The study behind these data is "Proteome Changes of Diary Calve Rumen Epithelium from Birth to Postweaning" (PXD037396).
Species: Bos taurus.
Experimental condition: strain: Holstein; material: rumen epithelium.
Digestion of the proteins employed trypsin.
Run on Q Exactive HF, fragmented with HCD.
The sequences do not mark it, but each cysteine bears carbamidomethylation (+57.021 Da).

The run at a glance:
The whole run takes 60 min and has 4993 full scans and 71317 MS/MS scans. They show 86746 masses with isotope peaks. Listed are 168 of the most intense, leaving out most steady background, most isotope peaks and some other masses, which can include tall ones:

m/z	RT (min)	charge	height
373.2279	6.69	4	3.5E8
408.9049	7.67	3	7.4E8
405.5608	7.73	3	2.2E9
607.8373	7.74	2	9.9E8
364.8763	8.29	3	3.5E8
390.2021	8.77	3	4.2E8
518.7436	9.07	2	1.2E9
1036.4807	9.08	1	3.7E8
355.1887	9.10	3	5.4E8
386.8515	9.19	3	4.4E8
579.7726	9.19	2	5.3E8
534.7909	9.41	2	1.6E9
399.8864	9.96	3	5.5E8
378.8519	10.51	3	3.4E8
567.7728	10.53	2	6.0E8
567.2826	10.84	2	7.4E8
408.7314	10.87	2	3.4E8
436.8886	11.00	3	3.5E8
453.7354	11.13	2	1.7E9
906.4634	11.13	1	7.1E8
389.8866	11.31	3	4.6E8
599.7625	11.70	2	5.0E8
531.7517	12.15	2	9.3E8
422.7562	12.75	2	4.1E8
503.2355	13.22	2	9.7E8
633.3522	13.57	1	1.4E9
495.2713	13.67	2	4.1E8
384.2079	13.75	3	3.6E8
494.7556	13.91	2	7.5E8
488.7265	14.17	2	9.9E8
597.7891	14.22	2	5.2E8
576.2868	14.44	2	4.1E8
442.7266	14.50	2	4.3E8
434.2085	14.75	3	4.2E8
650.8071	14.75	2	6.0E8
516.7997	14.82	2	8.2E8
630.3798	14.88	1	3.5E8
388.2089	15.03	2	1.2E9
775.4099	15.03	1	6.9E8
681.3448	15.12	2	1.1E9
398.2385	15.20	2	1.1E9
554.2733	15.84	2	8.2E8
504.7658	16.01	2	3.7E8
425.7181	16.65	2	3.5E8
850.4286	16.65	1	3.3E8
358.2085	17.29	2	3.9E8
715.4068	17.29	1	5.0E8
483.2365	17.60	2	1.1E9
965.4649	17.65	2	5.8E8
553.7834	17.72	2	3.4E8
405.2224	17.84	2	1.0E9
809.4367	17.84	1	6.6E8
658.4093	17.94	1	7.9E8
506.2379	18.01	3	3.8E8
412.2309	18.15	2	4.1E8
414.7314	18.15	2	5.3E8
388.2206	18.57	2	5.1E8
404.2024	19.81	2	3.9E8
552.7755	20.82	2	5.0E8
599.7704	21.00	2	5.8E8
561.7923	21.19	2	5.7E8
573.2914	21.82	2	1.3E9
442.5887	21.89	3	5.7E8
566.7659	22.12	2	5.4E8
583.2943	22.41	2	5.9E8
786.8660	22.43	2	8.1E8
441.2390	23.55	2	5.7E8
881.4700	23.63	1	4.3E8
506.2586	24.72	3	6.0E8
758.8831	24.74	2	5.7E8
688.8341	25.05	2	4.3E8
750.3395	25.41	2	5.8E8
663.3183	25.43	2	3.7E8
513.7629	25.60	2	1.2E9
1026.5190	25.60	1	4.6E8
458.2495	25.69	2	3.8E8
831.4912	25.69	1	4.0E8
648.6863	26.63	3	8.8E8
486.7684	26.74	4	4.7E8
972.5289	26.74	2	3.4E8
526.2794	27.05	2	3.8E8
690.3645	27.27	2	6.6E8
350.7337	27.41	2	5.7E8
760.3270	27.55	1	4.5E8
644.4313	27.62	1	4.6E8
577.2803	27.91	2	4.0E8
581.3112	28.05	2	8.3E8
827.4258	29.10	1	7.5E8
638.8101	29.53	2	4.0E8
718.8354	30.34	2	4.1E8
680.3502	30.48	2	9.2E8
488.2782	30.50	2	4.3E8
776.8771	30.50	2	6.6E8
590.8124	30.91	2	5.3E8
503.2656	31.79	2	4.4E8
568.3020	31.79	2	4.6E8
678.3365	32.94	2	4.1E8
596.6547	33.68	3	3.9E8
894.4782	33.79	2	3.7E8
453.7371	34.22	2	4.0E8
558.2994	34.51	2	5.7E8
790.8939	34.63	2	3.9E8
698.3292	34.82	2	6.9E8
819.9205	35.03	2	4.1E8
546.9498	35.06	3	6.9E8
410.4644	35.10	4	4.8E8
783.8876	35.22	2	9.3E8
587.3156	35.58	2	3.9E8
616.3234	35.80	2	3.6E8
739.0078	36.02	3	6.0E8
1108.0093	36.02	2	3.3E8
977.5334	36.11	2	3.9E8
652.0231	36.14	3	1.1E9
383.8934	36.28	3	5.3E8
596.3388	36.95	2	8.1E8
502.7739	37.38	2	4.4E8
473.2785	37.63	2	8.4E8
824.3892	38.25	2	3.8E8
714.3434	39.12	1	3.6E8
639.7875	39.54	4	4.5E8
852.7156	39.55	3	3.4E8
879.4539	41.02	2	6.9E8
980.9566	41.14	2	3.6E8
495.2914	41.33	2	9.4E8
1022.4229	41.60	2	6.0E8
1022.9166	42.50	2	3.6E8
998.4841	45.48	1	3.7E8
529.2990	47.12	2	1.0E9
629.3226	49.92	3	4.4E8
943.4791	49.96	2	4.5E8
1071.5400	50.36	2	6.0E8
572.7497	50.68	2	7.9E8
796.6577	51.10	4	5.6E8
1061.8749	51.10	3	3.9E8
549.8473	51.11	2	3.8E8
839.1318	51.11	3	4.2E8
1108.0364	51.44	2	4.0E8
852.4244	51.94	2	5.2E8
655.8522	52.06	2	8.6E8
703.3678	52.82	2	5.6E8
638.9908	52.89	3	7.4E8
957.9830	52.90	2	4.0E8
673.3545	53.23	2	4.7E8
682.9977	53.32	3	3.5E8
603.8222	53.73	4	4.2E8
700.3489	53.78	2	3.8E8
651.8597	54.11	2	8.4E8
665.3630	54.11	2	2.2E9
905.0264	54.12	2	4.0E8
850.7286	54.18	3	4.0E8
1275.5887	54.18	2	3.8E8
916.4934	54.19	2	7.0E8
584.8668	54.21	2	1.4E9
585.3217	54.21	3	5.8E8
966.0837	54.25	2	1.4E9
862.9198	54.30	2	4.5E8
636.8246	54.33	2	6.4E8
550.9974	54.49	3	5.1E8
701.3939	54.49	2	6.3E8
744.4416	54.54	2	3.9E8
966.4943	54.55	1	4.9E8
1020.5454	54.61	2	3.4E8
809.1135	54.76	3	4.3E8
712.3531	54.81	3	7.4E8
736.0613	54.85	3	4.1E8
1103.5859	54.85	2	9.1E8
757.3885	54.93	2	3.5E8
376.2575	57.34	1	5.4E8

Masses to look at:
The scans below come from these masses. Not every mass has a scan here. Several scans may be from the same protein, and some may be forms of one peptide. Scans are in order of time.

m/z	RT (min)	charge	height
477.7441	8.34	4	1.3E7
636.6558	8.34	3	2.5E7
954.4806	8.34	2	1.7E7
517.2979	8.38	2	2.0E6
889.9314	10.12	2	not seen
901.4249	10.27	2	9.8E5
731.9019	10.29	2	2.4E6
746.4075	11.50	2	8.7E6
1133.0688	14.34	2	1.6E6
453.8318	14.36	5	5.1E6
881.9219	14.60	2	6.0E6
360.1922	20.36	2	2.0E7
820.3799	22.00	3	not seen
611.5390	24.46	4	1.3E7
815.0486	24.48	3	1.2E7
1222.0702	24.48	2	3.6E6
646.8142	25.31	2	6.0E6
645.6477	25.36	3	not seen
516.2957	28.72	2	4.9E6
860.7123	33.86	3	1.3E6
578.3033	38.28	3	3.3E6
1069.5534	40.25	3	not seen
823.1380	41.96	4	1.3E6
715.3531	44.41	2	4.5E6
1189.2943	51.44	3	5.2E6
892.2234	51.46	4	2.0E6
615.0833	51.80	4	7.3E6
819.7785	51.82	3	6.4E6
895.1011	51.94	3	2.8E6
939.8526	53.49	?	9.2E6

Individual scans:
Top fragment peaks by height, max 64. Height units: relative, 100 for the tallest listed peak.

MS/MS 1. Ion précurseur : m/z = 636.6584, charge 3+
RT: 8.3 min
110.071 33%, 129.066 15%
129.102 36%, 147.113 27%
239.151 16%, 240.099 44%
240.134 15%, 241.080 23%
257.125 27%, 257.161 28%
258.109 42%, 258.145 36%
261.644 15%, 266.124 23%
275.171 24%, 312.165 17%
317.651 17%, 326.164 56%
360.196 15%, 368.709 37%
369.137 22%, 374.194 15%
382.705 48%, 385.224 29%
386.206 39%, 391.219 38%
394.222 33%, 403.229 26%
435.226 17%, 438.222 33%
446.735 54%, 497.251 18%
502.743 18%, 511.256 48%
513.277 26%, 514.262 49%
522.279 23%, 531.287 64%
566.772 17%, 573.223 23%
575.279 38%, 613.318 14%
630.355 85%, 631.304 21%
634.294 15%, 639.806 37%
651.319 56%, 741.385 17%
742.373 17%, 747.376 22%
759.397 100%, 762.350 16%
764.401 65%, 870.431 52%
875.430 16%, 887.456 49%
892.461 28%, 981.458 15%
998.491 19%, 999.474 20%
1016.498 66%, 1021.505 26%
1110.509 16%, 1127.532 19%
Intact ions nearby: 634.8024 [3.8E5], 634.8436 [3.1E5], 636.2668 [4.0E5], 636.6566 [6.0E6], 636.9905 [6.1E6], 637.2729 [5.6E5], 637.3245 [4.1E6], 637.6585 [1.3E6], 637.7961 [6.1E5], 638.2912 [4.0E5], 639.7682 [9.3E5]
Marked peaks: {"110.071": "imm H", "129.102": "y1-H2O", "147.113": "y1", "239.151": "b2-H2O", "240.099": "int(QE-H2O)", "240.134": "b2-NH3", "257.125": "int(QQ)", "257.161": "b2", "258.109": "int(QE)", "258.145": "y2-NH3", "261.644": "b4++", "266.124": "int(QH)", "275.171": "y2", "317.651": "b5-NH3++", "326.164": "b5++", "374.194": "b6-NH3++", "382.705": "b6++", "386.206": "y3-NH3", "394.222": "b3", "403.229": "y3", "435.226": "y7-H2O++", "438.222": "b7-NH3++", "446.735": "b7++", "502.743": "b8-NH3++", "511.256": "b8++", "513.277": "y4-H2O", "514.262": "y4-NH3", "522.279": "b4", "531.287": "y4", "566.772": "b9-NH3++", "575.279": "b9++", "630.355": "y5", "634.294": "b5-NH3", "639.806": "b10++", "651.319": "b5", "741.385": "y6-H2O", "742.373": "y6-NH3", "747.376": "b6-NH3", "759.397": "y6", "764.401": "b6", "870.431": "y7-NH3", "875.430": "b7-NH3", "887.456": "y7", "892.461": "b7", "998.491": "y8-H2O", "999.474": "y8-NH3", "1016.498": "y8", "1021.505": "b8", "1127.532": "y9-NH3"}
Peptide call: KQHQELQEQEVQQQK
Conf.: 0.99
Protein: IVL protein (IVL, A6QNU2)

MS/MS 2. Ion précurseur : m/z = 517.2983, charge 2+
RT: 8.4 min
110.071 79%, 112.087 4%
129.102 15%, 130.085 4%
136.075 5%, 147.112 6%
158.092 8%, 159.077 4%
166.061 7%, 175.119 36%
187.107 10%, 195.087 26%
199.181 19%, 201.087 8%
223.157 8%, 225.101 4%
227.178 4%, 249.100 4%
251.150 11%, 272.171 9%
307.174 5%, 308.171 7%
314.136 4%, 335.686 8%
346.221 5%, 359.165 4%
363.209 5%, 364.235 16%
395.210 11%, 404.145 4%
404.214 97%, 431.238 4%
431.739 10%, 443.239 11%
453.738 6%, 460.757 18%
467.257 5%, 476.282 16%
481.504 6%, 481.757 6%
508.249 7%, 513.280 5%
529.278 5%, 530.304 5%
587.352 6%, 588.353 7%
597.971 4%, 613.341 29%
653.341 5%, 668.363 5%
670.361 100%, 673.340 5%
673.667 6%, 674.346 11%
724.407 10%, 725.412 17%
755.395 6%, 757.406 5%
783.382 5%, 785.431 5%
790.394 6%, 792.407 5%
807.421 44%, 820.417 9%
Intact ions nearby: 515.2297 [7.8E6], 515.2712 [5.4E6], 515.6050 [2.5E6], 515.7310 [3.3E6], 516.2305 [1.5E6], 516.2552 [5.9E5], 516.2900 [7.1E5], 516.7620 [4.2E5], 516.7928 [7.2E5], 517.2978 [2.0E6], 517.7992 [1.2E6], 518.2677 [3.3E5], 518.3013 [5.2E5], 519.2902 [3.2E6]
Marked peaks: {"110.071": "imm H", "112.087": "imm R-NH3", "158.092": "y1-NH3", "175.119": "y1", "195.087": "int(HG)", "199.181": "a2", "223.157": "int(LH-CO)", "227.178": "b2", "251.150": "int(LH)", "307.174": "y5++", "308.171": "int(LHG)", "335.686": "y6++", "346.221": "b3-H2O", "364.235": "b3", "395.210": "y7-H2O++", "404.214": "y7++", "460.757": "y8++", "476.282": "y4", "613.341": "y5", "653.341": "y6-NH3", "670.361": "y6", "790.394": "y7-NH3", "807.421": "y7"}
Peptide call: ILHGHSLTR
Conf.: 0.99
Protein: Mitochondrial proton/calcium exchanger protein (LETM1, Q0VCA3)

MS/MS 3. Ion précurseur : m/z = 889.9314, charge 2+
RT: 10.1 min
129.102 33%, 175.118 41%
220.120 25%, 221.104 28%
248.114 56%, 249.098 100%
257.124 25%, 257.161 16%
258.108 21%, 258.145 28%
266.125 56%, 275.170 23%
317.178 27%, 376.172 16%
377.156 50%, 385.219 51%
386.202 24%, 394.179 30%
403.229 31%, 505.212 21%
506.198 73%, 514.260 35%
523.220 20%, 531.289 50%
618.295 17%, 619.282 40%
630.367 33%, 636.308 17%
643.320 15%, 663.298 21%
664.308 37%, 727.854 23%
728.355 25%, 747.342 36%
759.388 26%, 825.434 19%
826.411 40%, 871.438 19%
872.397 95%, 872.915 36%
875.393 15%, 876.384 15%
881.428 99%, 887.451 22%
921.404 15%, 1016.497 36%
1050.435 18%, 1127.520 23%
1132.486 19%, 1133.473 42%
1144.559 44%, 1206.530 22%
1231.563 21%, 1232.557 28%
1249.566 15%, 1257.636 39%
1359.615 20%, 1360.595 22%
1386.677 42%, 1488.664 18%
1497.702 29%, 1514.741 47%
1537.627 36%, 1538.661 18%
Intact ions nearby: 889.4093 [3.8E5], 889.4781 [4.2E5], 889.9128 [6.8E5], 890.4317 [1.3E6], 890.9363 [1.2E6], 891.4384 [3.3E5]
Marked peaks: {"129.102": "y1-H2O", "248.114": "b2-H2O", "249.098": "b2-NH3", "257.124": "int(QQ)", "257.161": "y2-H2O", "258.108": "int(QE)", "258.145": "y2-NH3", "266.125": "b2", "275.170": "y2", "376.172": "b3-H2O", "377.156": "b3-NH3", "385.219": "y3-H2O", "386.202": "y3-NH3", "394.179": "b3", "403.229": "y3", "505.212": "b4-H2O", "506.198": "b4-NH3", "514.260": "y4-NH3", "523.220": "b4", "531.289": "y4", "618.295": "b5-H2O", "619.282": "b5-NH3", "630.367": "y5", "636.308": "b5", "747.342": "b6-NH3", "875.393": "b7-H2O", "876.384": "b7-NH3", "881.428": "prec-NH3++", "1132.486": "b9-NH3", "1231.563": "b10-NH3", "1232.557": "b10-NH3 13C", "1359.615": "b11-NH3"}
Peptide call: QHQELQEQQVQQQK
Conf.: 0.90
Protein: a variant or close relative of IVL protein (IVL, A6QNU2)

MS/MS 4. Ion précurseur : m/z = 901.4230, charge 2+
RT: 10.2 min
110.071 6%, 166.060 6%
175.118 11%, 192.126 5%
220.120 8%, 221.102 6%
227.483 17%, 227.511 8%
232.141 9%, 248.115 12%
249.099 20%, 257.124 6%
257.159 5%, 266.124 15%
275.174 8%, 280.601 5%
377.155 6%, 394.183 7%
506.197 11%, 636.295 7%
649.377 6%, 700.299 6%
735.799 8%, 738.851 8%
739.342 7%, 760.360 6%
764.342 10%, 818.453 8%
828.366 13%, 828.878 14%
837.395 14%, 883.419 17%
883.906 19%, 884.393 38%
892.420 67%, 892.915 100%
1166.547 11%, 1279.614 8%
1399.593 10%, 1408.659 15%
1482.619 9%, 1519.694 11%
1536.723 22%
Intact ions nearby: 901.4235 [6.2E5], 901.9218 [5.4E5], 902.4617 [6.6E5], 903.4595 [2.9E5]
Marked peaks: {"110.071": "imm H", "248.115": "b2-H2O", "249.099": "b2-NH3", "257.124": "int(QQ)", "257.159": "y2-H2O", "266.124": "b2", "275.174": "y2", "377.155": "b3-NH3", "394.183": "b3", "506.197": "b4-NH3", "636.295": "b10++", "760.360": "y12-NH3++", "764.342": "b12++", "828.366": "b13++", "828.878": "y13-NH3++", "837.395": "y13++", "892.420": "prec-H2O++", "892.915": "prec-NH3++", "1166.547": "y9", "1279.614": "y10", "1408.659": "y11", "1519.694": "y12-NH3", "1536.723": "y12"}
Peptide call: QHQELQEQEVQQQK + a sodium ion in place of a proton (+21.982 Da) (site open)
Conf.: 0.90
Protein: IVL protein (IVL, A6QNU2)

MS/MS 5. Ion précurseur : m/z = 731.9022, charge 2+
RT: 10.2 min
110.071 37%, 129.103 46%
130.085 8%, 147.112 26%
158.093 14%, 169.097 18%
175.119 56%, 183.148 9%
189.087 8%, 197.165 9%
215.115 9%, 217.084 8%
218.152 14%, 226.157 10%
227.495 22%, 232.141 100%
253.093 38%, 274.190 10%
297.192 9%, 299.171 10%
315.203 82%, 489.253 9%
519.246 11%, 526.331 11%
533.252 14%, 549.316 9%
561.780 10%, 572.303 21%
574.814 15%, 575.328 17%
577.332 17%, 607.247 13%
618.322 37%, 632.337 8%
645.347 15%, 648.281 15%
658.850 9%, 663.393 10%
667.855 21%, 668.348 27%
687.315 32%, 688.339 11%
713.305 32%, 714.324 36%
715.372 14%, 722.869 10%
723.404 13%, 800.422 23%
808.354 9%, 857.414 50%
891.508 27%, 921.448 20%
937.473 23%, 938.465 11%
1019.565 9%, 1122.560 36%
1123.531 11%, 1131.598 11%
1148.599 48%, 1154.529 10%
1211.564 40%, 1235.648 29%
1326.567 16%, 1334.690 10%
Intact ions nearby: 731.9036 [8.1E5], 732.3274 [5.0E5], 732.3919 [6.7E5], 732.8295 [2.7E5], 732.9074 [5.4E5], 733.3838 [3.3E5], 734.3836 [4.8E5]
Marked peaks: {"110.071": "imm H", "129.103": "y1-H2O", "130.085": "y1-NH3", "147.112": "y1", "218.152": "y2", "297.192": "y3-H2O", "299.171": "int(LGQ)", "315.203": "y3", "526.331": "b5", "561.780": "y10++", "572.303": "y5", "574.814": "b10++", "618.322": "y11++", "658.850": "b12++", "663.393": "b6", "667.855": "y12++", "723.404": "prec-NH3++", "800.422": "y7", "891.508": "b8", "937.473": "y8", "1019.565": "b9", "1122.560": "y10", "1131.598": "b10-NH3", "1148.599": "b10", "1235.648": "y11", "1334.690": "y12"}
Peptide call: KVLGQHLDQEPAK
Conf.: 0.99
Protein: IVL protein (IVL, A6QNU2)

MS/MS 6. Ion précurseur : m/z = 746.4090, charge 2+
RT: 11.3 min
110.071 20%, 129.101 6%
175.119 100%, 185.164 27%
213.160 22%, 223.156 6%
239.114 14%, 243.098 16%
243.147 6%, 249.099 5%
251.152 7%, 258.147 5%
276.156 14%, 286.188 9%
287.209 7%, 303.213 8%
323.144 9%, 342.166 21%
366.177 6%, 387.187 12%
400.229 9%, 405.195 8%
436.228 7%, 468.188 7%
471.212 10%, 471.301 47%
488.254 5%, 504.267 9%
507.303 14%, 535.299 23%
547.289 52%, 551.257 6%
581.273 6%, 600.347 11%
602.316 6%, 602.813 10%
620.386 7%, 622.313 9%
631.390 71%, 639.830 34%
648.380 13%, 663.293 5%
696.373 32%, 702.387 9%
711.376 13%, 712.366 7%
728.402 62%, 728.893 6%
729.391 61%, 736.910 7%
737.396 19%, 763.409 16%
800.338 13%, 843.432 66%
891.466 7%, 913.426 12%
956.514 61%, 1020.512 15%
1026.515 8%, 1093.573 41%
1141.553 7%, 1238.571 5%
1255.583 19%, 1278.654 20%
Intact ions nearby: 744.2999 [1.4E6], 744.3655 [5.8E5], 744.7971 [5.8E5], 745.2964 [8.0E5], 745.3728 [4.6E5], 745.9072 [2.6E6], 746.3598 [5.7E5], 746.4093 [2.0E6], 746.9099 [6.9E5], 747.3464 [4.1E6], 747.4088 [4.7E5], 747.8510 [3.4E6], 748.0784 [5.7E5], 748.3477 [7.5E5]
Marked peaks: {"110.071": "imm H", "175.119": "y1", "185.164": "a2", "213.160": "b2", "223.156": "int(HL-CO)", "251.152": "int(HL)", "286.188": "y2-NH3", "303.213": "y2", "323.144": "int(GQH)", "366.177": "int(HLD)", "436.228": "int(LGQH)", "471.301": "y4", "507.303": "a5", "535.299": "b5", "547.289": "y9++", "600.347": "y5", "602.316": "y10-H2O++", "602.813": "y10-H2O++ 13C", "620.386": "a6", "639.830": "y11++", "648.380": "b6", "696.373": "y12++", "711.376": "y6-NH3", "728.402": "y6", "737.396": "prec-NH3++", "763.409": "b7", "843.432": "y7", "891.466": "b8", "956.514": "y8", "1020.512": "b9", "1093.573": "y9", "1278.654": "y11"}
Peptide call: VLGQHLDQEPAKR at M+1
Conf.: 0.99
Protein: IVL protein (IVL, A6QNU2)

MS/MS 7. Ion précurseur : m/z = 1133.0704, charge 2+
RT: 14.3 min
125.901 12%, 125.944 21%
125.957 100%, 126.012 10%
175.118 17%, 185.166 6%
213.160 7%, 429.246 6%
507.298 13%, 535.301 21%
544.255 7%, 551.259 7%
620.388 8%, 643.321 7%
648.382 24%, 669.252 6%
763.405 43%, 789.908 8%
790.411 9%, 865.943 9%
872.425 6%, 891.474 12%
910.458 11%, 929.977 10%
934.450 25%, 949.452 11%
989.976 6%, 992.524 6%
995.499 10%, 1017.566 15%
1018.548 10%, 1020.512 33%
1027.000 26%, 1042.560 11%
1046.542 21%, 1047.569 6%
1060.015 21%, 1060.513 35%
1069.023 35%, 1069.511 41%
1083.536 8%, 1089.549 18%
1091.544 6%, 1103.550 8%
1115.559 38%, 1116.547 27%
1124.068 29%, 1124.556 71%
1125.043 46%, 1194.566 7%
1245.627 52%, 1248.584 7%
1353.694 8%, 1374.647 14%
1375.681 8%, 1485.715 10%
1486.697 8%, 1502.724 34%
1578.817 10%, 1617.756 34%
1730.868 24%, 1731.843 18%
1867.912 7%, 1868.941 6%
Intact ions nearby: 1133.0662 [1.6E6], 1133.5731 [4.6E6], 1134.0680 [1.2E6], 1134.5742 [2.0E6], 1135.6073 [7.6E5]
Marked peaks: {"185.166": "a2", "213.160": "b2", "535.301": "b5", "620.388": "a6", "648.382": "b6", "763.405": "b7", "865.943": "b15++", "891.474": "b8", "929.977": "b16++", "934.450": "y15++", "949.452": "y7", "989.976": "y16-NH3++", "992.524": "a9", "995.499": "b17++", "1020.512": "b9", "1027.000": "y17++", "1060.015": "b18++", "1060.513": "y8-NH3", "1083.536": "y18++", "1124.068": "prec-H2O++", "1124.556": "prec-NH3++", "1245.627": "y10", "1374.647": "y11", "1485.715": "y12-NH3", "1502.724": "y12", "1617.756": "y13", "1730.868": "b15", "1867.912": "y15"}
Peptide call: VLGQHLDQEPAKREEQMEK
Conf.: 0.99
Protein: IVL protein (IVL, A6QNU2)

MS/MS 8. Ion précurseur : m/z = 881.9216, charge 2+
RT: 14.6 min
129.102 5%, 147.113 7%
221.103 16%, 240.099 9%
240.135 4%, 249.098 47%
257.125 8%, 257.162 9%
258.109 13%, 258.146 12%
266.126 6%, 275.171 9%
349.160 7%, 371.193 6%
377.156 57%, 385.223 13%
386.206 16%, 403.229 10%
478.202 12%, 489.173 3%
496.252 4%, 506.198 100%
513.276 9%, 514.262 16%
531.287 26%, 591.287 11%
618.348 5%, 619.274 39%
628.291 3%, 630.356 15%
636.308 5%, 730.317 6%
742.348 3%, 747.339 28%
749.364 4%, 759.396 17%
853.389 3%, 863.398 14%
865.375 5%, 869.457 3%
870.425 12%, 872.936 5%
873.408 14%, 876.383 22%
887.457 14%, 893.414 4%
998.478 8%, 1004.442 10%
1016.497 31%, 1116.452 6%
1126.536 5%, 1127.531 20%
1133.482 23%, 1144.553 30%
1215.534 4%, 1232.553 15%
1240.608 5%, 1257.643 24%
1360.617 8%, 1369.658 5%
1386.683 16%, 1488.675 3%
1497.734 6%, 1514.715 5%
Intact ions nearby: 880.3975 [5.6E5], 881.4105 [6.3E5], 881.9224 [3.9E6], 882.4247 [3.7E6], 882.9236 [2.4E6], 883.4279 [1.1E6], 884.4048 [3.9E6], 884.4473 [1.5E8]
Relative to scan 1, this peptide measures about 145.12 Da lighter. The peaks in common include scan 1's y1, y2, y3, y4, y5, y6, y7 and y8. Moved by the same mass: that scan's b3 to 249.098 (b2 here), b4 to 377.156 (b3 here), b5 to 506.198 (b4 here), b7 to 747.339 (b6 here), b8 to 876.383 (b7 here).
Marked peaks: {"129.102": "y1-H2O", "147.113": "y1", "221.103": "a2", "240.099": "int(QE-H2O)", "249.098": "b2", "257.125": "int(QQ)", "257.162": "y2-H2O", "258.109": "int(QE)", "258.146": "y2-NH3", "266.126": "int(HQ)", "275.171": "y2", "349.160": "a3", "371.193": "int(QEL)", "377.156": "b3", "386.206": "y3-NH3", "403.229": "y3", "478.202": "a4", "489.173": "b4-NH3", "506.198": "b4", "513.276": "y4-H2O", "514.262": "y4-NH3", "531.287": "y4", "630.356": "y5", "730.317": "b6-NH3", "747.339": "b6", "749.364": "y12-NH3++", "759.396": "y6", "870.425": "y7-NH3", "873.408": "prec-NH3++", "876.383": "b7", "887.457": "y7", "1004.442": "b8", "1016.497": "y8", "1116.452": "b9-NH3", "1126.536": "y9-H2O", "1127.531": "y9-NH3", "1133.482": "b9", "1144.553": "y9", "1215.534": "b10-NH3", "1232.553": "b10", "1240.608": "y10-NH3", "1257.643": "y10", "1360.617": "b11", "1369.658": "y11-NH3", "1386.683": "y11", "1488.675": "b12"}
Peptide call: [Gln->pyro-Glu]-QHQELQEQEVQQQK
Conf.: 0.99
Protein: IVL protein (IVL, A6QNU2)

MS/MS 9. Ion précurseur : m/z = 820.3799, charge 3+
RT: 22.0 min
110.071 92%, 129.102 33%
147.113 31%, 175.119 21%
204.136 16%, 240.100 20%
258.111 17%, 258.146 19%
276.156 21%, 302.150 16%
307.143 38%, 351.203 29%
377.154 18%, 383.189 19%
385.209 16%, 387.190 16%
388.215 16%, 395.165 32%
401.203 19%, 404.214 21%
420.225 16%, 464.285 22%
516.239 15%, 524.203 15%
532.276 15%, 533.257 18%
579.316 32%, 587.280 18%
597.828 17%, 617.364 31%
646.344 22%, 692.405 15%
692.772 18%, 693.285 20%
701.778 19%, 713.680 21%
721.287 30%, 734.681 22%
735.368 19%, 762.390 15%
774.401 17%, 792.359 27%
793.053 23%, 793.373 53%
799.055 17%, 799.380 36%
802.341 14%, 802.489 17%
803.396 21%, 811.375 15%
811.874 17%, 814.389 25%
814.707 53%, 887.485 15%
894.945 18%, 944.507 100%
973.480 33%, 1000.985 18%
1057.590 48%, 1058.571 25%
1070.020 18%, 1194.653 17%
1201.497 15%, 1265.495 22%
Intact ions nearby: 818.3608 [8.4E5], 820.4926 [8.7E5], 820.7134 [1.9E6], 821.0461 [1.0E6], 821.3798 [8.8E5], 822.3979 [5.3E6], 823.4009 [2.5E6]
Marked peaks: {"110.071": "imm H", "129.102": "y1-H2O", "147.113": "y1", "240.100": "b2-H2O", "258.111": "b2", "258.146": "y2-H2O", "276.156": "y2", "377.154": "b3-H2O", "387.190": "y3-NH3", "395.165": "b3", "404.214": "y3", "524.203": "b8-H2O++", "533.257": "y4", "597.828": "y10++", "646.344": "y5", "692.772": "b11-H2O++", "701.778": "b11++", "734.681": "y18+++", "762.390": "y13++", "774.401": "y6", "814.707": "prec-NH3+++", "887.485": "y7", "894.945": "y15++", "944.507": "y8", "1057.590": "y9", "1194.653": "y10", "1201.497": "b10-CH4SO", "1265.495": "b10"}
Peptide call: EQHM[Oxidation]EHQEAEHLGLQLEQEK
Conf.: 0.99
Protein: IVL protein (IVL, A6QNU2)

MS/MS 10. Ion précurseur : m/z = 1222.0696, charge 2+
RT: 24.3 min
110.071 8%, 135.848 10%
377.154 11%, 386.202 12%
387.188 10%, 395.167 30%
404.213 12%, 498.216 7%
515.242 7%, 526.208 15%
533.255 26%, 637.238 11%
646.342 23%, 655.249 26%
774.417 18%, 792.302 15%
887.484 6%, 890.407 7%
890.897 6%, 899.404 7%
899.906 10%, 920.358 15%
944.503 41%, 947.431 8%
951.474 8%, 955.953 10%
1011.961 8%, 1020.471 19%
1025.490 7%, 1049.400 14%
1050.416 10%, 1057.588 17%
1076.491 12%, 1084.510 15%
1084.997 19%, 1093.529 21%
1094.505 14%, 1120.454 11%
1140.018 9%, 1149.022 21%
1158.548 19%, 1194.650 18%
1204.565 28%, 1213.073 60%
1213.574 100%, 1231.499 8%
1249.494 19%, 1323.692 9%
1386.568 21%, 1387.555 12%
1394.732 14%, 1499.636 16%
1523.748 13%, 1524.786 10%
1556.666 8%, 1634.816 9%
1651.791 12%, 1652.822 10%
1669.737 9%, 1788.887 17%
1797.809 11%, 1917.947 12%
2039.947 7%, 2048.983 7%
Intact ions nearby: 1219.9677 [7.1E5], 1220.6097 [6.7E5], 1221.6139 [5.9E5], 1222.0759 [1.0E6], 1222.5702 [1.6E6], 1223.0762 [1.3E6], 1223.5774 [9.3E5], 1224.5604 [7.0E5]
Against scan 9, this peptide measures about 15.99 Da lighter. Recurring here: that scan's b3, y3, y4, y5, y7, y8, y9 and y10. Shifted by that mass: that scan's b10 to 1249.494.
Marked peaks: {"110.071": "imm H", "377.154": "b3-H2O", "386.202": "y3-H2O", "387.188": "y3-NH3", "395.167": "b3", "404.213": "y3", "498.216": "a4", "515.242": "y4-H2O", "526.208": "b4", "533.255": "y4", "637.238": "b5-H2O", "646.342": "y5", "655.249": "b5", "792.302": "b6", "887.484": "y7", "890.407": "b15-H2O++", "890.897": "b15-NH3++", "899.404": "b15++", "899.906": "b15++ 13C", "920.358": "b7", "944.503": "y8", "947.431": "b16-NH3++", "955.953": "b16++", "1011.961": "b17-NH3++", "1020.471": "b17++", "1049.400": "b8", "1057.588": "y9", "1084.510": "b18++", "1084.997": "y18-NH3++", "1093.529": "y18++", "1120.454": "b9", "1140.018": "b19-H2O++", "1149.022": "b19++", "1194.650": "y10", "1213.073": "prec-H2O++", "1213.574": "prec-NH3++", "1231.499": "b10-H2O", "1249.494": "b10", "1323.692": "y11", "1386.568": "b11", "1394.732": "y12", "1499.636": "b12", "1523.748": "y13", "1556.666": "b13", "1634.816": "y14-NH3", "1669.737": "b14", "1788.887": "y15", "1797.809": "b15", "1917.947": "y16", "2039.947": "b17", "2048.983": "y17"}
Peptide call: EQHMEHQEAEHLGLQLEQEK
Conf.: 0.99
Protein: IVL protein (IVL, A6QNU2)

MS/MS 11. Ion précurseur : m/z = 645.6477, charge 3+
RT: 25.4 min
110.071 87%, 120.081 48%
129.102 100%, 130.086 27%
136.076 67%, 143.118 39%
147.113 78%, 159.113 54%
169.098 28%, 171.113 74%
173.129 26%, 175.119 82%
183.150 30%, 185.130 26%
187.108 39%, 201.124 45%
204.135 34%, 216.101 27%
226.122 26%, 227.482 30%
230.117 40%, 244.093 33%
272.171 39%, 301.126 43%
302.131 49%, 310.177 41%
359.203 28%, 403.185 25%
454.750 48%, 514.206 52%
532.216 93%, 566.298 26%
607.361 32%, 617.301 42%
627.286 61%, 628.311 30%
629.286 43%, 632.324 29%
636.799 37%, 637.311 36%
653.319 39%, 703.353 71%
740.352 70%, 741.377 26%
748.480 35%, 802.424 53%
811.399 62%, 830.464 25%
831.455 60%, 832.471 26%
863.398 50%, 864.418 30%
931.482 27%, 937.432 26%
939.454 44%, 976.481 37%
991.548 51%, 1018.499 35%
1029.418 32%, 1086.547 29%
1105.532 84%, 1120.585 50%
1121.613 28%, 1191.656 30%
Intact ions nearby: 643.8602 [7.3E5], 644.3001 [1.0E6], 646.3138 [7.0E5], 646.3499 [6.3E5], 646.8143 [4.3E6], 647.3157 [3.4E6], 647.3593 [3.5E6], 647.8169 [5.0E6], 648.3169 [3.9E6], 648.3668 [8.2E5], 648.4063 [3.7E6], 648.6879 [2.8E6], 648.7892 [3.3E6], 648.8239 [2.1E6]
Marked peaks: {"110.071": "imm H", "120.081": "imm F", "129.102": "y1-H2O", "130.086": "y1-NH3", "147.113": "y1", "183.150": "a2", "187.108": "y2-NH3", "204.135": "y2", "566.298": "y6", "653.319": "y7", "740.352": "y8", "811.399": "y9", "864.418": "y10-H2O", "939.454": "y11"}
Peptide call: LPQQSHSAFGAASSASGFGK
Conf.: 0.90
Protein: RNA helicase (DDX42, A0ABI0NXS3)

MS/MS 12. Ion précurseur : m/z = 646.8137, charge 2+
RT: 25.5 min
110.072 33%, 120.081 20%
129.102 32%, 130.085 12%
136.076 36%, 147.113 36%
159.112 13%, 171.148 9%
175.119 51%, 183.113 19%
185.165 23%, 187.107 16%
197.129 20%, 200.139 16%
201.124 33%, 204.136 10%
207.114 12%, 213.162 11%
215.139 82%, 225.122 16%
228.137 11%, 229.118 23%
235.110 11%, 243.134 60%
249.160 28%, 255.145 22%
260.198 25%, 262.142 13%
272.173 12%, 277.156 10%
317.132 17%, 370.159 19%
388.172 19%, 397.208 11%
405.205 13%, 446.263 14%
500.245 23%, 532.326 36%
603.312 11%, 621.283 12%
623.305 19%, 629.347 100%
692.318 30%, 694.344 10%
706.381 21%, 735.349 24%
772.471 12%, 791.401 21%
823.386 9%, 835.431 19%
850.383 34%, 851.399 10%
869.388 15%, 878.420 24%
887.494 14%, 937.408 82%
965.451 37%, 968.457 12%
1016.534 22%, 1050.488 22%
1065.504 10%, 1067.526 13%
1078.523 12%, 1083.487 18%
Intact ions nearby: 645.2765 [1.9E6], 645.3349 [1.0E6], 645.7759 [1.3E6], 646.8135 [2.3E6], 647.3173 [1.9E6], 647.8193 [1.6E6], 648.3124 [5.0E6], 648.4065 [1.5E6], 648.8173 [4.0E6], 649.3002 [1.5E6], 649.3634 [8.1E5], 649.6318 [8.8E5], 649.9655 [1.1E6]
Marked peaks: {"175.119": "y1", "201.124": "a2", "229.118": "b2", "397.208": "b4-H2O", "405.205": "y3", "621.283": "y5", "692.318": "y6", "878.420": "y8", "965.451": "y9"}
Peptide call: LDVSSVATDTER
Conf.: 0.90
Protein: Lipopolysaccharide-responsive and beige-like anchor protein (LRBA, A0A3Q1MGD3)

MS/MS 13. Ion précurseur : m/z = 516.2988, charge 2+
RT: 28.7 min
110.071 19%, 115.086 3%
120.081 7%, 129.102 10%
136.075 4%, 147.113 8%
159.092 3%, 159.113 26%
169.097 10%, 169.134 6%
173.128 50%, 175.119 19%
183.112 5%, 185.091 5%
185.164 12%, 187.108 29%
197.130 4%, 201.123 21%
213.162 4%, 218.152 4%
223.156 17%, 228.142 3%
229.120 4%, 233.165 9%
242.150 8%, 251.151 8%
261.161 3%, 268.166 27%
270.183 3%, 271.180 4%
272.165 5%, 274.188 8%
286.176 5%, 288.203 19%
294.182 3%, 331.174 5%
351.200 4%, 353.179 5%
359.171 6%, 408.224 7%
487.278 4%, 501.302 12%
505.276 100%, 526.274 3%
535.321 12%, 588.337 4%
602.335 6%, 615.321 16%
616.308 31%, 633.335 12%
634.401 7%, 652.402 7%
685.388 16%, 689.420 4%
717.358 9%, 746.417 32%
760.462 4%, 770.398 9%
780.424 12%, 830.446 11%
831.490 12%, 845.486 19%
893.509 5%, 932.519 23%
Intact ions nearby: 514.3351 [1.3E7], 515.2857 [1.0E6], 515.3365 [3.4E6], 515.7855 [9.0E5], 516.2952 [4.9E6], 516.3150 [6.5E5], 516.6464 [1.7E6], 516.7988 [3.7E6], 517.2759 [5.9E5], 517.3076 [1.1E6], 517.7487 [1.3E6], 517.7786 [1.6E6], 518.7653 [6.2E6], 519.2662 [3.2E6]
Marked peaks: {"120.081": "imm F", "129.102": "y1-H2O", "147.113": "y1", "159.113": "a2", "169.097": "b2-H2O", "187.108": "b2", "242.150": "int(IQ)", "268.166": "b3-H2O", "286.176": "b3", "294.182": "y2", "351.200": "y3", "359.171": "int(PGGF)", "408.224": "y4", "505.276": "y5", "616.308": "y6-NH3", "633.335": "y6", "746.417": "y7", "845.486": "y8", "932.519": "y9"}
Peptide call: VSVIQPGGFK
Conf.: 0.99
Protein: 17-beta hydroxysteroid dehydrogenase 2 (HSD17B2, Q0PHW6)

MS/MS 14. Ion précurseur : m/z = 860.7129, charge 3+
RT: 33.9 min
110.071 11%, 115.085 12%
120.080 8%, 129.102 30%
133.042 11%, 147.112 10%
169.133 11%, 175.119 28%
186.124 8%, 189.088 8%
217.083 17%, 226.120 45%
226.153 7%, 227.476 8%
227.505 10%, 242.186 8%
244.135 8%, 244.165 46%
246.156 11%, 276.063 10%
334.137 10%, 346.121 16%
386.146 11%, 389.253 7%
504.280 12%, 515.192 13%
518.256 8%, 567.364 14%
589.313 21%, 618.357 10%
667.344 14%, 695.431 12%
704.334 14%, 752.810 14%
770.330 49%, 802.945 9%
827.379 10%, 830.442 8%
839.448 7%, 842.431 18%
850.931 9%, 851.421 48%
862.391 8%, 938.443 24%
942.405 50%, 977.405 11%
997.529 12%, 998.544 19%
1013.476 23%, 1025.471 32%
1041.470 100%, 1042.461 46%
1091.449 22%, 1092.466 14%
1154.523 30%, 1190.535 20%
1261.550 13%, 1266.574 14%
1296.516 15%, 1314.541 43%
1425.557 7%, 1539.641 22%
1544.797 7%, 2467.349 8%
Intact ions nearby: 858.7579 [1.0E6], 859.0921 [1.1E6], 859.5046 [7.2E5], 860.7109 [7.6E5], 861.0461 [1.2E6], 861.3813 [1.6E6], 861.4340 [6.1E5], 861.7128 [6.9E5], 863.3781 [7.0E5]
Marked peaks: {"120.080": "imm F", "129.102": "y1-H2O", "133.042": "imm C(cam)", "147.112": "y1", "186.124": "b3-H2O++", "189.088": "int(ES-CO)", "217.083": "int(ES)", "226.120": "int(PQ)", "226.153": "y2-H2O", "242.186": "b2", "244.135": "b4-NH3++", "244.165": "y2", "276.063": "int(CD)", "386.146": "int(PQC)", "389.253": "b3", "504.280": "b4", "515.192": "int(PQCE)", "589.313": "y5", "667.344": "b5", "704.334": "y6", "770.330": "y13++", "827.379": "b6", "851.421": "y7", "938.443": "y8", "942.405": "b7", "1013.476": "a8", "1025.471": "y9", "1041.470": "b8", "1154.523": "y10", "1266.574": "b10", "1296.516": "y11-H2O", "1314.541": "y11", "1425.557": "y12-NH3", "1539.641": "y13"}
Peptide call: KLFDYCDVPQCESSFDCGKPK
Conf.: 0.99
Protein: a variant or close relative of Plasminogen (PLG, P06868)

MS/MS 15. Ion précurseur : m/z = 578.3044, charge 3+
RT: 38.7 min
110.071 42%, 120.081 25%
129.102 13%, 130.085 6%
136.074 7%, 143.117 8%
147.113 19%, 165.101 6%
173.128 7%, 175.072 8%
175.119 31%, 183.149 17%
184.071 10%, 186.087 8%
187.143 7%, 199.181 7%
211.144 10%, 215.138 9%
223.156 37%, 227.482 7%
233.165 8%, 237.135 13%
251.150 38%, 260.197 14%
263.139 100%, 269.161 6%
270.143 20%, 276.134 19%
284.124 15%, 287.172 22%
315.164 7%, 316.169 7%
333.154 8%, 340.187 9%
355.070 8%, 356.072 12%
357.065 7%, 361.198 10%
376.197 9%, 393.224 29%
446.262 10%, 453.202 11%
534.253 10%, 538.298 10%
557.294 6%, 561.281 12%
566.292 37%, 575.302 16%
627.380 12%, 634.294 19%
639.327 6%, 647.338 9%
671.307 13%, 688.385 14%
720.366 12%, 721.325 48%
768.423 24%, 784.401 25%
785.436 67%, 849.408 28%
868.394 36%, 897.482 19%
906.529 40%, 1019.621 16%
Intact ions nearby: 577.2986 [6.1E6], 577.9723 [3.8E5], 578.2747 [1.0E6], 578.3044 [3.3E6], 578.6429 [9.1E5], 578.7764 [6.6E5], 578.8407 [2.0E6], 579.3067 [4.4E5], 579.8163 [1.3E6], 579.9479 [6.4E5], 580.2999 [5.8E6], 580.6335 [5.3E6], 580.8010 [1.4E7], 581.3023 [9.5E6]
Marked peaks: {"110.071": "imm H", "129.102": "y1-H2O", "130.085": "y1-NH3", "147.113": "y1", "237.135": "b2", "284.124": "int(PGE)", "315.164": "y3-H2O", "340.187": "int(ELP)", "393.224": "y7++", "446.262": "y4", "453.202": "b4", "538.298": "a5", "557.294": "y5-H2O", "566.292": "b5", "575.302": "y5", "688.385": "y6", "720.366": "b7", "768.423": "y7-NH3", "785.436": "y7", "849.408": "b8"}
Peptide call: VHSELPGEVPLELGEK
Conf.: 0.90
Protein: IVL protein (IVL, A6QNU2)

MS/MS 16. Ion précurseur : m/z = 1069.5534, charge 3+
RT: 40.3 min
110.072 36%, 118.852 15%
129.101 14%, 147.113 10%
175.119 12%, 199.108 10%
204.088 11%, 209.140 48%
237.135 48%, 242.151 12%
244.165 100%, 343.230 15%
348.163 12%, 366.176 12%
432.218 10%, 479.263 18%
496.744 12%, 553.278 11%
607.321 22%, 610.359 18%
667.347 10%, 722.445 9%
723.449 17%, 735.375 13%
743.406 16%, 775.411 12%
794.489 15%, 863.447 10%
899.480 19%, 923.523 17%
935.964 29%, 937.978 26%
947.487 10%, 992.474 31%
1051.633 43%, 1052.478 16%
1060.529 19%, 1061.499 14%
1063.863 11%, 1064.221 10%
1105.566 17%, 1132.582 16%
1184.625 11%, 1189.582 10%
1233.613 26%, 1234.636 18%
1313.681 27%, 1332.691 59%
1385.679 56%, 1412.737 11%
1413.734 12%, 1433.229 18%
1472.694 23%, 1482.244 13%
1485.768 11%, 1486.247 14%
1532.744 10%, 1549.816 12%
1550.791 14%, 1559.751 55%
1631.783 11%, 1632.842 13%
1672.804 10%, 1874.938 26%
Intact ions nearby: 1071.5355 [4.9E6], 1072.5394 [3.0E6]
Marked peaks: {"110.072": "imm H", "129.101": "y1-H2O", "147.113": "y1", "209.140": "a2", "237.135": "b2", "242.151": "int(LQ)", "244.165": "y2", "343.230": "y3", "348.163": "b3-H2O", "366.176": "b3", "432.218": "b7++", "479.263": "b4", "496.744": "b8++", "553.278": "b9++", "607.321": "b5", "735.375": "b6", "775.411": "y13++", "863.447": "b7", "937.978": "y16++", "947.487": "b16++", "992.474": "b8", "1063.863": "prec-NH3+++", "1105.566": "b9", "1132.582": "b19++", "1184.625": "y10", "1233.613": "b10", "1313.681": "y11", "1332.691": "b11", "1412.737": "y12", "1413.734": "y12 13C", "1482.244": "b25++", "1485.768": "y25++", "1532.744": "y13-NH3", "1549.816": "y13", "1874.938": "y16"}
Peptide call: HVELQQQELQVPEVHVELQQQESQVPK
Conf.: 0.99
Protein: IVL protein (IVL, A6QNU2)

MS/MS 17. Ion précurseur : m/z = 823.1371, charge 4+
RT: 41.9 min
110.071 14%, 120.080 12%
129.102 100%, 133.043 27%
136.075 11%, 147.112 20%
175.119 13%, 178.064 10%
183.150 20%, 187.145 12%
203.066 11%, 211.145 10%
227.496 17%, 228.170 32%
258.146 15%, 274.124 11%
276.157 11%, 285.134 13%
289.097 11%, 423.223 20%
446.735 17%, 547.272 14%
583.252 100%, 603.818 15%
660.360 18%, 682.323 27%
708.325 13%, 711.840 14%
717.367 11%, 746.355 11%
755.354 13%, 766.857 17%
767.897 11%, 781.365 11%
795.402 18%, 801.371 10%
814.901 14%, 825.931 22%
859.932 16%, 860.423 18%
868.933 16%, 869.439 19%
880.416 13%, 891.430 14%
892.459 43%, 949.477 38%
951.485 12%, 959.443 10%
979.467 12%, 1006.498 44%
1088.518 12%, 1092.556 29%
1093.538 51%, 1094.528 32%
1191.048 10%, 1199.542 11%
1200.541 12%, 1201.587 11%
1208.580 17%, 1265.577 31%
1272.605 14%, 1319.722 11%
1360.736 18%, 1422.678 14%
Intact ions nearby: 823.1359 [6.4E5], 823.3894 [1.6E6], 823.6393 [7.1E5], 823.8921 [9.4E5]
Marked peaks: {"110.071": "imm H", "120.080": "imm F", "129.102": "y1-H2O", "133.043": "imm C(cam)", "147.112": "y1", "203.066": "int(DS)", "211.145": "b2-NH3", "228.170": "b2", "258.146": "y2-H2O", "274.124": "int(LC)", "276.157": "y2", "289.097": "int(CQ)", "423.223": "y3", "446.735": "y7++", "547.272": "b10++", "583.252": "y4", "603.818": "b11++", "660.360": "b12++", "682.323": "y5", "746.355": "int(PLVCFE)", "767.897": "b15++", "795.402": "y6", "859.932": "b17-H2O++", "860.423": "b17-NH3++", "868.933": "b17++", "869.439": "b17++ 13C", "892.459": "y7", "949.477": "y8", "1006.498": "y9", "1093.538": "b10", "1199.542": "b24++", "1265.577": "y12", "1319.722": "b12"}
Peptide call: VKPTELCAGHLIGGTDSCQGDSGGPLVCFEK
Conf.: 0.99
Protein: Plasminogen (PLG, P06868)

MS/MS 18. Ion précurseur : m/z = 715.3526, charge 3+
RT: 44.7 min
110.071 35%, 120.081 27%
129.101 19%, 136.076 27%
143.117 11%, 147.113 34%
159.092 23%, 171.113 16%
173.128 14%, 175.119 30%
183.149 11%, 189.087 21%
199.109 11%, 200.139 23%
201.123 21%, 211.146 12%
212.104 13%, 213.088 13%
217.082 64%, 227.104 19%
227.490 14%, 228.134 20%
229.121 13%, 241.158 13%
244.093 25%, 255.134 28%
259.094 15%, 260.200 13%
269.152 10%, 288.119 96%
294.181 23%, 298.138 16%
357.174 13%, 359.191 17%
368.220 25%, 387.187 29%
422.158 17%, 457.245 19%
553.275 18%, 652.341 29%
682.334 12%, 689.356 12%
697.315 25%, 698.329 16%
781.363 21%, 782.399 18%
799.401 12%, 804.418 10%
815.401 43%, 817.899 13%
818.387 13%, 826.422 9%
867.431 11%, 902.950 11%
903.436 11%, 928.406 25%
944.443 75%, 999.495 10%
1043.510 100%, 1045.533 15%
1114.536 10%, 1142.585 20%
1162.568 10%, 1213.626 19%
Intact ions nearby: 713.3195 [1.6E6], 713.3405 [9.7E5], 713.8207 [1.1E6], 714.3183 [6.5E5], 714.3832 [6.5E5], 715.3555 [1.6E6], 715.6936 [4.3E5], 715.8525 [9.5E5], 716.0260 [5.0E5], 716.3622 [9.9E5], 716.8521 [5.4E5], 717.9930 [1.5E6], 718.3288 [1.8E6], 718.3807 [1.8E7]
Marked peaks: {"110.071": "imm H", "120.081": "imm F", "175.119": "y1", "183.149": "a2", "211.146": "b2", "689.356": "y5", "817.899": "y14++", "826.422": "y6", "867.431": "y15++", "902.950": "y16++"}
Peptide call: IPEAVDFGTTSSLHFVHMR
Conf.: 0.90
Protein: G-rich sequence factor 1 (GRSF1, A0AAF6DM24)
Looks chimeric with: SEAVVEYVFSGSR (2+, m/z 715.35): b2 217.082, b3 288.119, b4 387.187, y5 553.275, y10 1142.585, y11 1213.626

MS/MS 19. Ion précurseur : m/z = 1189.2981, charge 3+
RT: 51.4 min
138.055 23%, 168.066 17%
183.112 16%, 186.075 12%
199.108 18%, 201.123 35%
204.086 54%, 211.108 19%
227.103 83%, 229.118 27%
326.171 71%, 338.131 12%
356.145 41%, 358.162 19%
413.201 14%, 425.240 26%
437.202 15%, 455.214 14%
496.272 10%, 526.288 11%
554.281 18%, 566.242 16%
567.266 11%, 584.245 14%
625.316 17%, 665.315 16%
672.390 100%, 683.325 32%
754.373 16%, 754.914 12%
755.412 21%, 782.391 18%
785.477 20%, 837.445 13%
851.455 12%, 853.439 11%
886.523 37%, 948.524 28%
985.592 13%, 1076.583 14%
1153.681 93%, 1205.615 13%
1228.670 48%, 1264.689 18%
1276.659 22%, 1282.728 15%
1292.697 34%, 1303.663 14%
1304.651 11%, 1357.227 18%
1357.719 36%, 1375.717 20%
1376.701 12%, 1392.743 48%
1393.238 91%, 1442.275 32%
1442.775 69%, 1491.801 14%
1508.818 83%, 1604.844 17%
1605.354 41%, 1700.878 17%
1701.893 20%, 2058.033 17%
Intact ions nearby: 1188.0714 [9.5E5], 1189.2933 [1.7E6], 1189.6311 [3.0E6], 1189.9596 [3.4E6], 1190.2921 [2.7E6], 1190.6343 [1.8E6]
Marked peaks: {"199.108": "int(EP-CO)", "201.123": "a2", "211.108": "b2-H2O", "227.103": "int(EP)", "229.118": "b2", "326.171": "int(VEP)", "356.145": "int(EPE)", "358.162": "b3", "413.201": "int(PSEV)", "425.240": "int(PEVV)", "437.202": "b4-H2O", "455.214": "b4", "496.272": "int(PEVVA)", "526.288": "int(PSEVL)", "566.242": "b5-H2O", "625.316": "int(PEVVAE)", "665.315": "b6-H2O", "672.390": "y6", "683.325": "b6", "754.914": "y14++", "755.412": "y14++ 13C", "782.391": "b7", "785.477": "y7", "886.523": "y8", "985.592": "y9", "1153.681": "y11", "1228.670": "y23++", "1282.728": "y12", "1292.697": "y25++", "1357.227": "y26++", "1357.719": "y26++ 13C", "1392.743": "y27++", "1393.238": "y27++ 13C", "1442.275": "y28++", "1442.775": "y28++ 13C", "1491.801": "y29++", "1508.818": "y14", "1604.844": "y31++", "1605.354": "y31++ 13C", "2058.033": "b20"}
Peptide call: EVEPEVVAEGAPGRPVAELQPEEPAVTLPSEVLK
Conf.: 0.90
Protein: Mitochondrial proton/calcium exchanger protein (LETM1, Q0VCA3)

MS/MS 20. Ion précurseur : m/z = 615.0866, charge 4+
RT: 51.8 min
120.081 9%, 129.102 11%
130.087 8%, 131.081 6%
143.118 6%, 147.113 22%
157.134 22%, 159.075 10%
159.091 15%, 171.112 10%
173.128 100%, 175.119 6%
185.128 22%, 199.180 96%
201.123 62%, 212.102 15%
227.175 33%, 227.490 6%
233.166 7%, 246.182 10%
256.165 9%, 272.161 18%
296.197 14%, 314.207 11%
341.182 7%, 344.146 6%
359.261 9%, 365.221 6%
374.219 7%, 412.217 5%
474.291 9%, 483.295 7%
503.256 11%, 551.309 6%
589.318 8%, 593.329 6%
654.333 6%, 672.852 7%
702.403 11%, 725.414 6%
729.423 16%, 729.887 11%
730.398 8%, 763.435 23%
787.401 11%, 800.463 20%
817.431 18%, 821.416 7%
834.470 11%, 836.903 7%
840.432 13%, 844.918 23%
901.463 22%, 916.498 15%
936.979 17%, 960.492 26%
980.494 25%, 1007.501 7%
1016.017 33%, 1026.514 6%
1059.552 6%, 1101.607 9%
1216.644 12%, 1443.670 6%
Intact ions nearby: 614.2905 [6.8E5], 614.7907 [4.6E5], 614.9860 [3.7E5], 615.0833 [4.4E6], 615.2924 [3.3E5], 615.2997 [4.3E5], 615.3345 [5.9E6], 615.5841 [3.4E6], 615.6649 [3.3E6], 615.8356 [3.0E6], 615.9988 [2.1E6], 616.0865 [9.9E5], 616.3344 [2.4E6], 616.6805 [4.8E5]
Marked peaks: {"129.102": "y1-H2O", "130.087": "y1-NH3", "131.081": "int(AS-CO)", "147.113": "y1", "157.134": "int(LA-CO)", "159.075": "int(AS)", "173.128": "int(LS-CO)", "185.128": "int(LA)", "199.180": "a2", "201.123": "int(LS)", "227.175": "b2", "246.182": "y2", "272.161": "int(SLA)", "296.197": "b3-H2O", "314.207": "b3", "344.146": "int(LDD)", "359.261": "y3", "474.291": "y4", "551.309": "y10++", "589.318": "y5", "702.403": "y6", "729.887": "y13++", "787.401": "y14++", "817.431": "y7", "844.918": "y15++", "901.463": "y16++", "916.498": "y8", "936.979": "y17++", "980.494": "y18++", "1007.501": "y19-NH3++", "1016.017": "y19++", "1101.607": "y10", "1216.644": "y11"}
Peptide call: LLSLASALDDNKDGKVDIDDLVK
Conf.: 0.99
Protein: Mitochondrial proton/calcium exchanger protein (LETM1, Q0VCA3)

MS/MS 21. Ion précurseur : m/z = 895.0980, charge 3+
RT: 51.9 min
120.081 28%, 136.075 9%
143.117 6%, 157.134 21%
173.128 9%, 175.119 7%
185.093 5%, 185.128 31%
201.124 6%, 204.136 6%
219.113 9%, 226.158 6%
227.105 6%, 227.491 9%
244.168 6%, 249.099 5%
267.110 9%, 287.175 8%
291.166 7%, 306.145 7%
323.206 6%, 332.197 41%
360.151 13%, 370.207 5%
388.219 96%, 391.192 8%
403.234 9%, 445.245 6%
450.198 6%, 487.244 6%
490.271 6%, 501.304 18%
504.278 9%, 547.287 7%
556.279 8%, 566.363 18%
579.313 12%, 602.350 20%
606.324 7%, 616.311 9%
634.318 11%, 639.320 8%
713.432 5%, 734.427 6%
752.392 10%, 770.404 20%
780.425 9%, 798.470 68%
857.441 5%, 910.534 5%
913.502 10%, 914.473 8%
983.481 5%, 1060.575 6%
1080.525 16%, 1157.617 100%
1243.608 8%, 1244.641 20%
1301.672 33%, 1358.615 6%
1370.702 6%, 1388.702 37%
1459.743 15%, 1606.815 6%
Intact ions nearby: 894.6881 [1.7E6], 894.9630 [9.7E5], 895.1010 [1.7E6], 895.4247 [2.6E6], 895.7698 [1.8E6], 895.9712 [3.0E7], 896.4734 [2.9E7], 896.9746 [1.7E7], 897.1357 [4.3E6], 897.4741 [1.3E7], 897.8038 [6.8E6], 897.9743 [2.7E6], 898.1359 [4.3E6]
Marked peaks: {"136.075": "imm Y", "173.128": "a2", "175.119": "y1", "201.124": "b2", "391.192": "y3", "487.244": "y4-NH3", "504.278": "y4", "780.425": "y6", "1080.525": "y9", "1243.608": "y10", "1358.615": "y11"}
Peptide call: TVLDNLSPEVQEDYGQDYILSER
Conf.: 0.90
Protein: 17-beta hydroxysteroid dehydrogenase 2 (HSD17B2, Q0PHW6)
Looks chimeric with: AIFASGSPFDPVTLPSGK (2+, m/z 895.97): b2 185.128, y2 204.136, y3 291.166, b3 332.197, y4 388.219, b4 403.234, y5 501.304, b6 547.287, y6 602.350, b7 634.318, y8 798.470, y9 913.502, y11 1157.617, y13 1301.672, y14 1388.702, y15 1459.743, y16 1606.815

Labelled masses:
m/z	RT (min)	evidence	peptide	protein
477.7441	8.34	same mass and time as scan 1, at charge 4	KQHQELQEQEVQQQK	IVL
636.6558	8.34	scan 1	KQHQELQEQEVQQQK	IVL
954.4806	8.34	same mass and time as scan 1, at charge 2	KQHQELQEQEVQQQK	IVL
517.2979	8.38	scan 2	ILHGHSLTR	LETM1
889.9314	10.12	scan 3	QHQELQEQQVQQQK	a variant or close relative of IVL
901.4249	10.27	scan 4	QHQELQEQEVQQQK + a sodium ion in place of a proton (+21.982 Da) (site open)	IVL
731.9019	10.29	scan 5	KVLGQHLDQEPAK	IVL
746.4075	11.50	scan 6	VLGQHLDQEPAKR at M+1	IVL
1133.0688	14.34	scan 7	VLGQHLDQEPAKREEQMEK	IVL
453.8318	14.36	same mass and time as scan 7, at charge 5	VLGQHLDQEPAKREEQMEK	IVL
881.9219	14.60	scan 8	[Gln->pyro-Glu]-QHQELQEQEVQQQK	IVL
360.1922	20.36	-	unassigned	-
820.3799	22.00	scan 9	EQHM[Oxidation]EHQEAEHLGLQLEQEK	IVL
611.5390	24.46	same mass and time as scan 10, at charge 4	EQHMEHQEAEHLGLQLEQEK	IVL
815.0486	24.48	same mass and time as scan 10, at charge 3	EQHMEHQEAEHLGLQLEQEK	IVL
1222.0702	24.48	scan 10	EQHMEHQEAEHLGLQLEQEK	IVL
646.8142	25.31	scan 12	LDVSSVATDTER	LRBA
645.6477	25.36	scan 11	LPQQSHSAFGAASSASGFGK	DDX42
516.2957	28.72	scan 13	VSVIQPGGFK	HSD17B2
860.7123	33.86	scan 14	KLFDYCDVPQCESSFDCGKPK	a variant or close relative of PLG
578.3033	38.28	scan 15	VHSELPGEVPLELGEK	IVL
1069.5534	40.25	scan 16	HVELQQQELQVPEVHVELQQQESQVPK	IVL
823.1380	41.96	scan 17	VKPTELCAGHLIGGTDSCQGDSGGPLVCFEK	PLG
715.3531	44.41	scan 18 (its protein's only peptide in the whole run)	IPEAVDFGTTSSLHFVHMR	GRSF1 (rests on one peptide)
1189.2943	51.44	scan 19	EVEPEVVAEGAPGRPVAELQPEEPAVTLPSEVLK	LETM1
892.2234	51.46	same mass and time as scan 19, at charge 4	EVEPEVVAEGAPGRPVAELQPEEPAVTLPSEVLK	LETM1
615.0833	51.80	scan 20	LLSLASALDDNKDGKVDIDDLVK	LETM1
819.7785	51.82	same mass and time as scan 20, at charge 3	LLSLASALDDNKDGKVDIDDLVK	LETM1
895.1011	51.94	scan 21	TVLDNLSPEVQEDYGQDYILSER	HSD17B2
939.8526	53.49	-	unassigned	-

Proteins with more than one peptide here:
- Scans 1, 3, 4, 5, 6, 7, 8, 9, 10, 15 and 16: 9 peptides of IVL protein (IVL, A6QNU2) or of its close relatives.
- Scans 2, 19 and 20: 3 peptides of Mitochondrial proton/calcium exchanger protein (LETM1, Q0VCA3). These scans cover residues 171-179, 485-518 and 661-683 of its 732 residues.
- Scans 13 and 21: 2 peptides of 17-beta hydroxysteroid dehydrogenase 2 (HSD17B2, Q0PHW6). These scans cover residues 258-267 and 283-305 of its 388 residues.
- Scans 14 and 17: 2 peptides of Plasminogen (PLG, P06868) or of its close relatives.